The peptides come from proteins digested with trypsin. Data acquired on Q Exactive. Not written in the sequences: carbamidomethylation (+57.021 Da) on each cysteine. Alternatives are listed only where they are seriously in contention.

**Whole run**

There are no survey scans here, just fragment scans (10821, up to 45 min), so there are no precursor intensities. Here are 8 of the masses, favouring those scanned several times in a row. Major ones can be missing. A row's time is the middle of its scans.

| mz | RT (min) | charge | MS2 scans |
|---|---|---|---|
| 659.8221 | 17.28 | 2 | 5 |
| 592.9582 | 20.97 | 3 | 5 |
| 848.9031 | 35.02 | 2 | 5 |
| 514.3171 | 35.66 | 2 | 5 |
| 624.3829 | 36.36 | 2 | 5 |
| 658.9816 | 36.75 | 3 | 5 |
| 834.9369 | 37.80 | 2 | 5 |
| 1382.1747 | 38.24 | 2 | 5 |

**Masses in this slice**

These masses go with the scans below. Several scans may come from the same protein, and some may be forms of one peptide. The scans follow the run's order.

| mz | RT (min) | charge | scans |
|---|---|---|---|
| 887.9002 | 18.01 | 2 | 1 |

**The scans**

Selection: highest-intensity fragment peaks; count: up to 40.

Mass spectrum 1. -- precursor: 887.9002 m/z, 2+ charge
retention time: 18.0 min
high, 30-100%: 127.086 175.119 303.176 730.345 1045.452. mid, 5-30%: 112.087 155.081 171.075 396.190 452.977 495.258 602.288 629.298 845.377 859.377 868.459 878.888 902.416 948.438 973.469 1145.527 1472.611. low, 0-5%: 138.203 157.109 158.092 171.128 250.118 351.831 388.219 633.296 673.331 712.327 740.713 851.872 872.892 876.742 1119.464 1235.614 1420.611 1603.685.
Annotated peaks:
175.119 y1
303.176 y2
845.377 y6
1045.452 y8
730.345 b6
1472.611 b12
157.109 y1-H2O
158.092 y1-NH3
712.327 b6-H2O
878.888 prec-H2O^2
112.087 imm. R-NH3
Interpretation: NEIIEMAETYDYQR
Estimated probability: 65%
Also possible: anything else (35%)

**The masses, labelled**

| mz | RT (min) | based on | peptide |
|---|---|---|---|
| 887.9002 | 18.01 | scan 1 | NEIIEMAETYDYQR (uncertain) |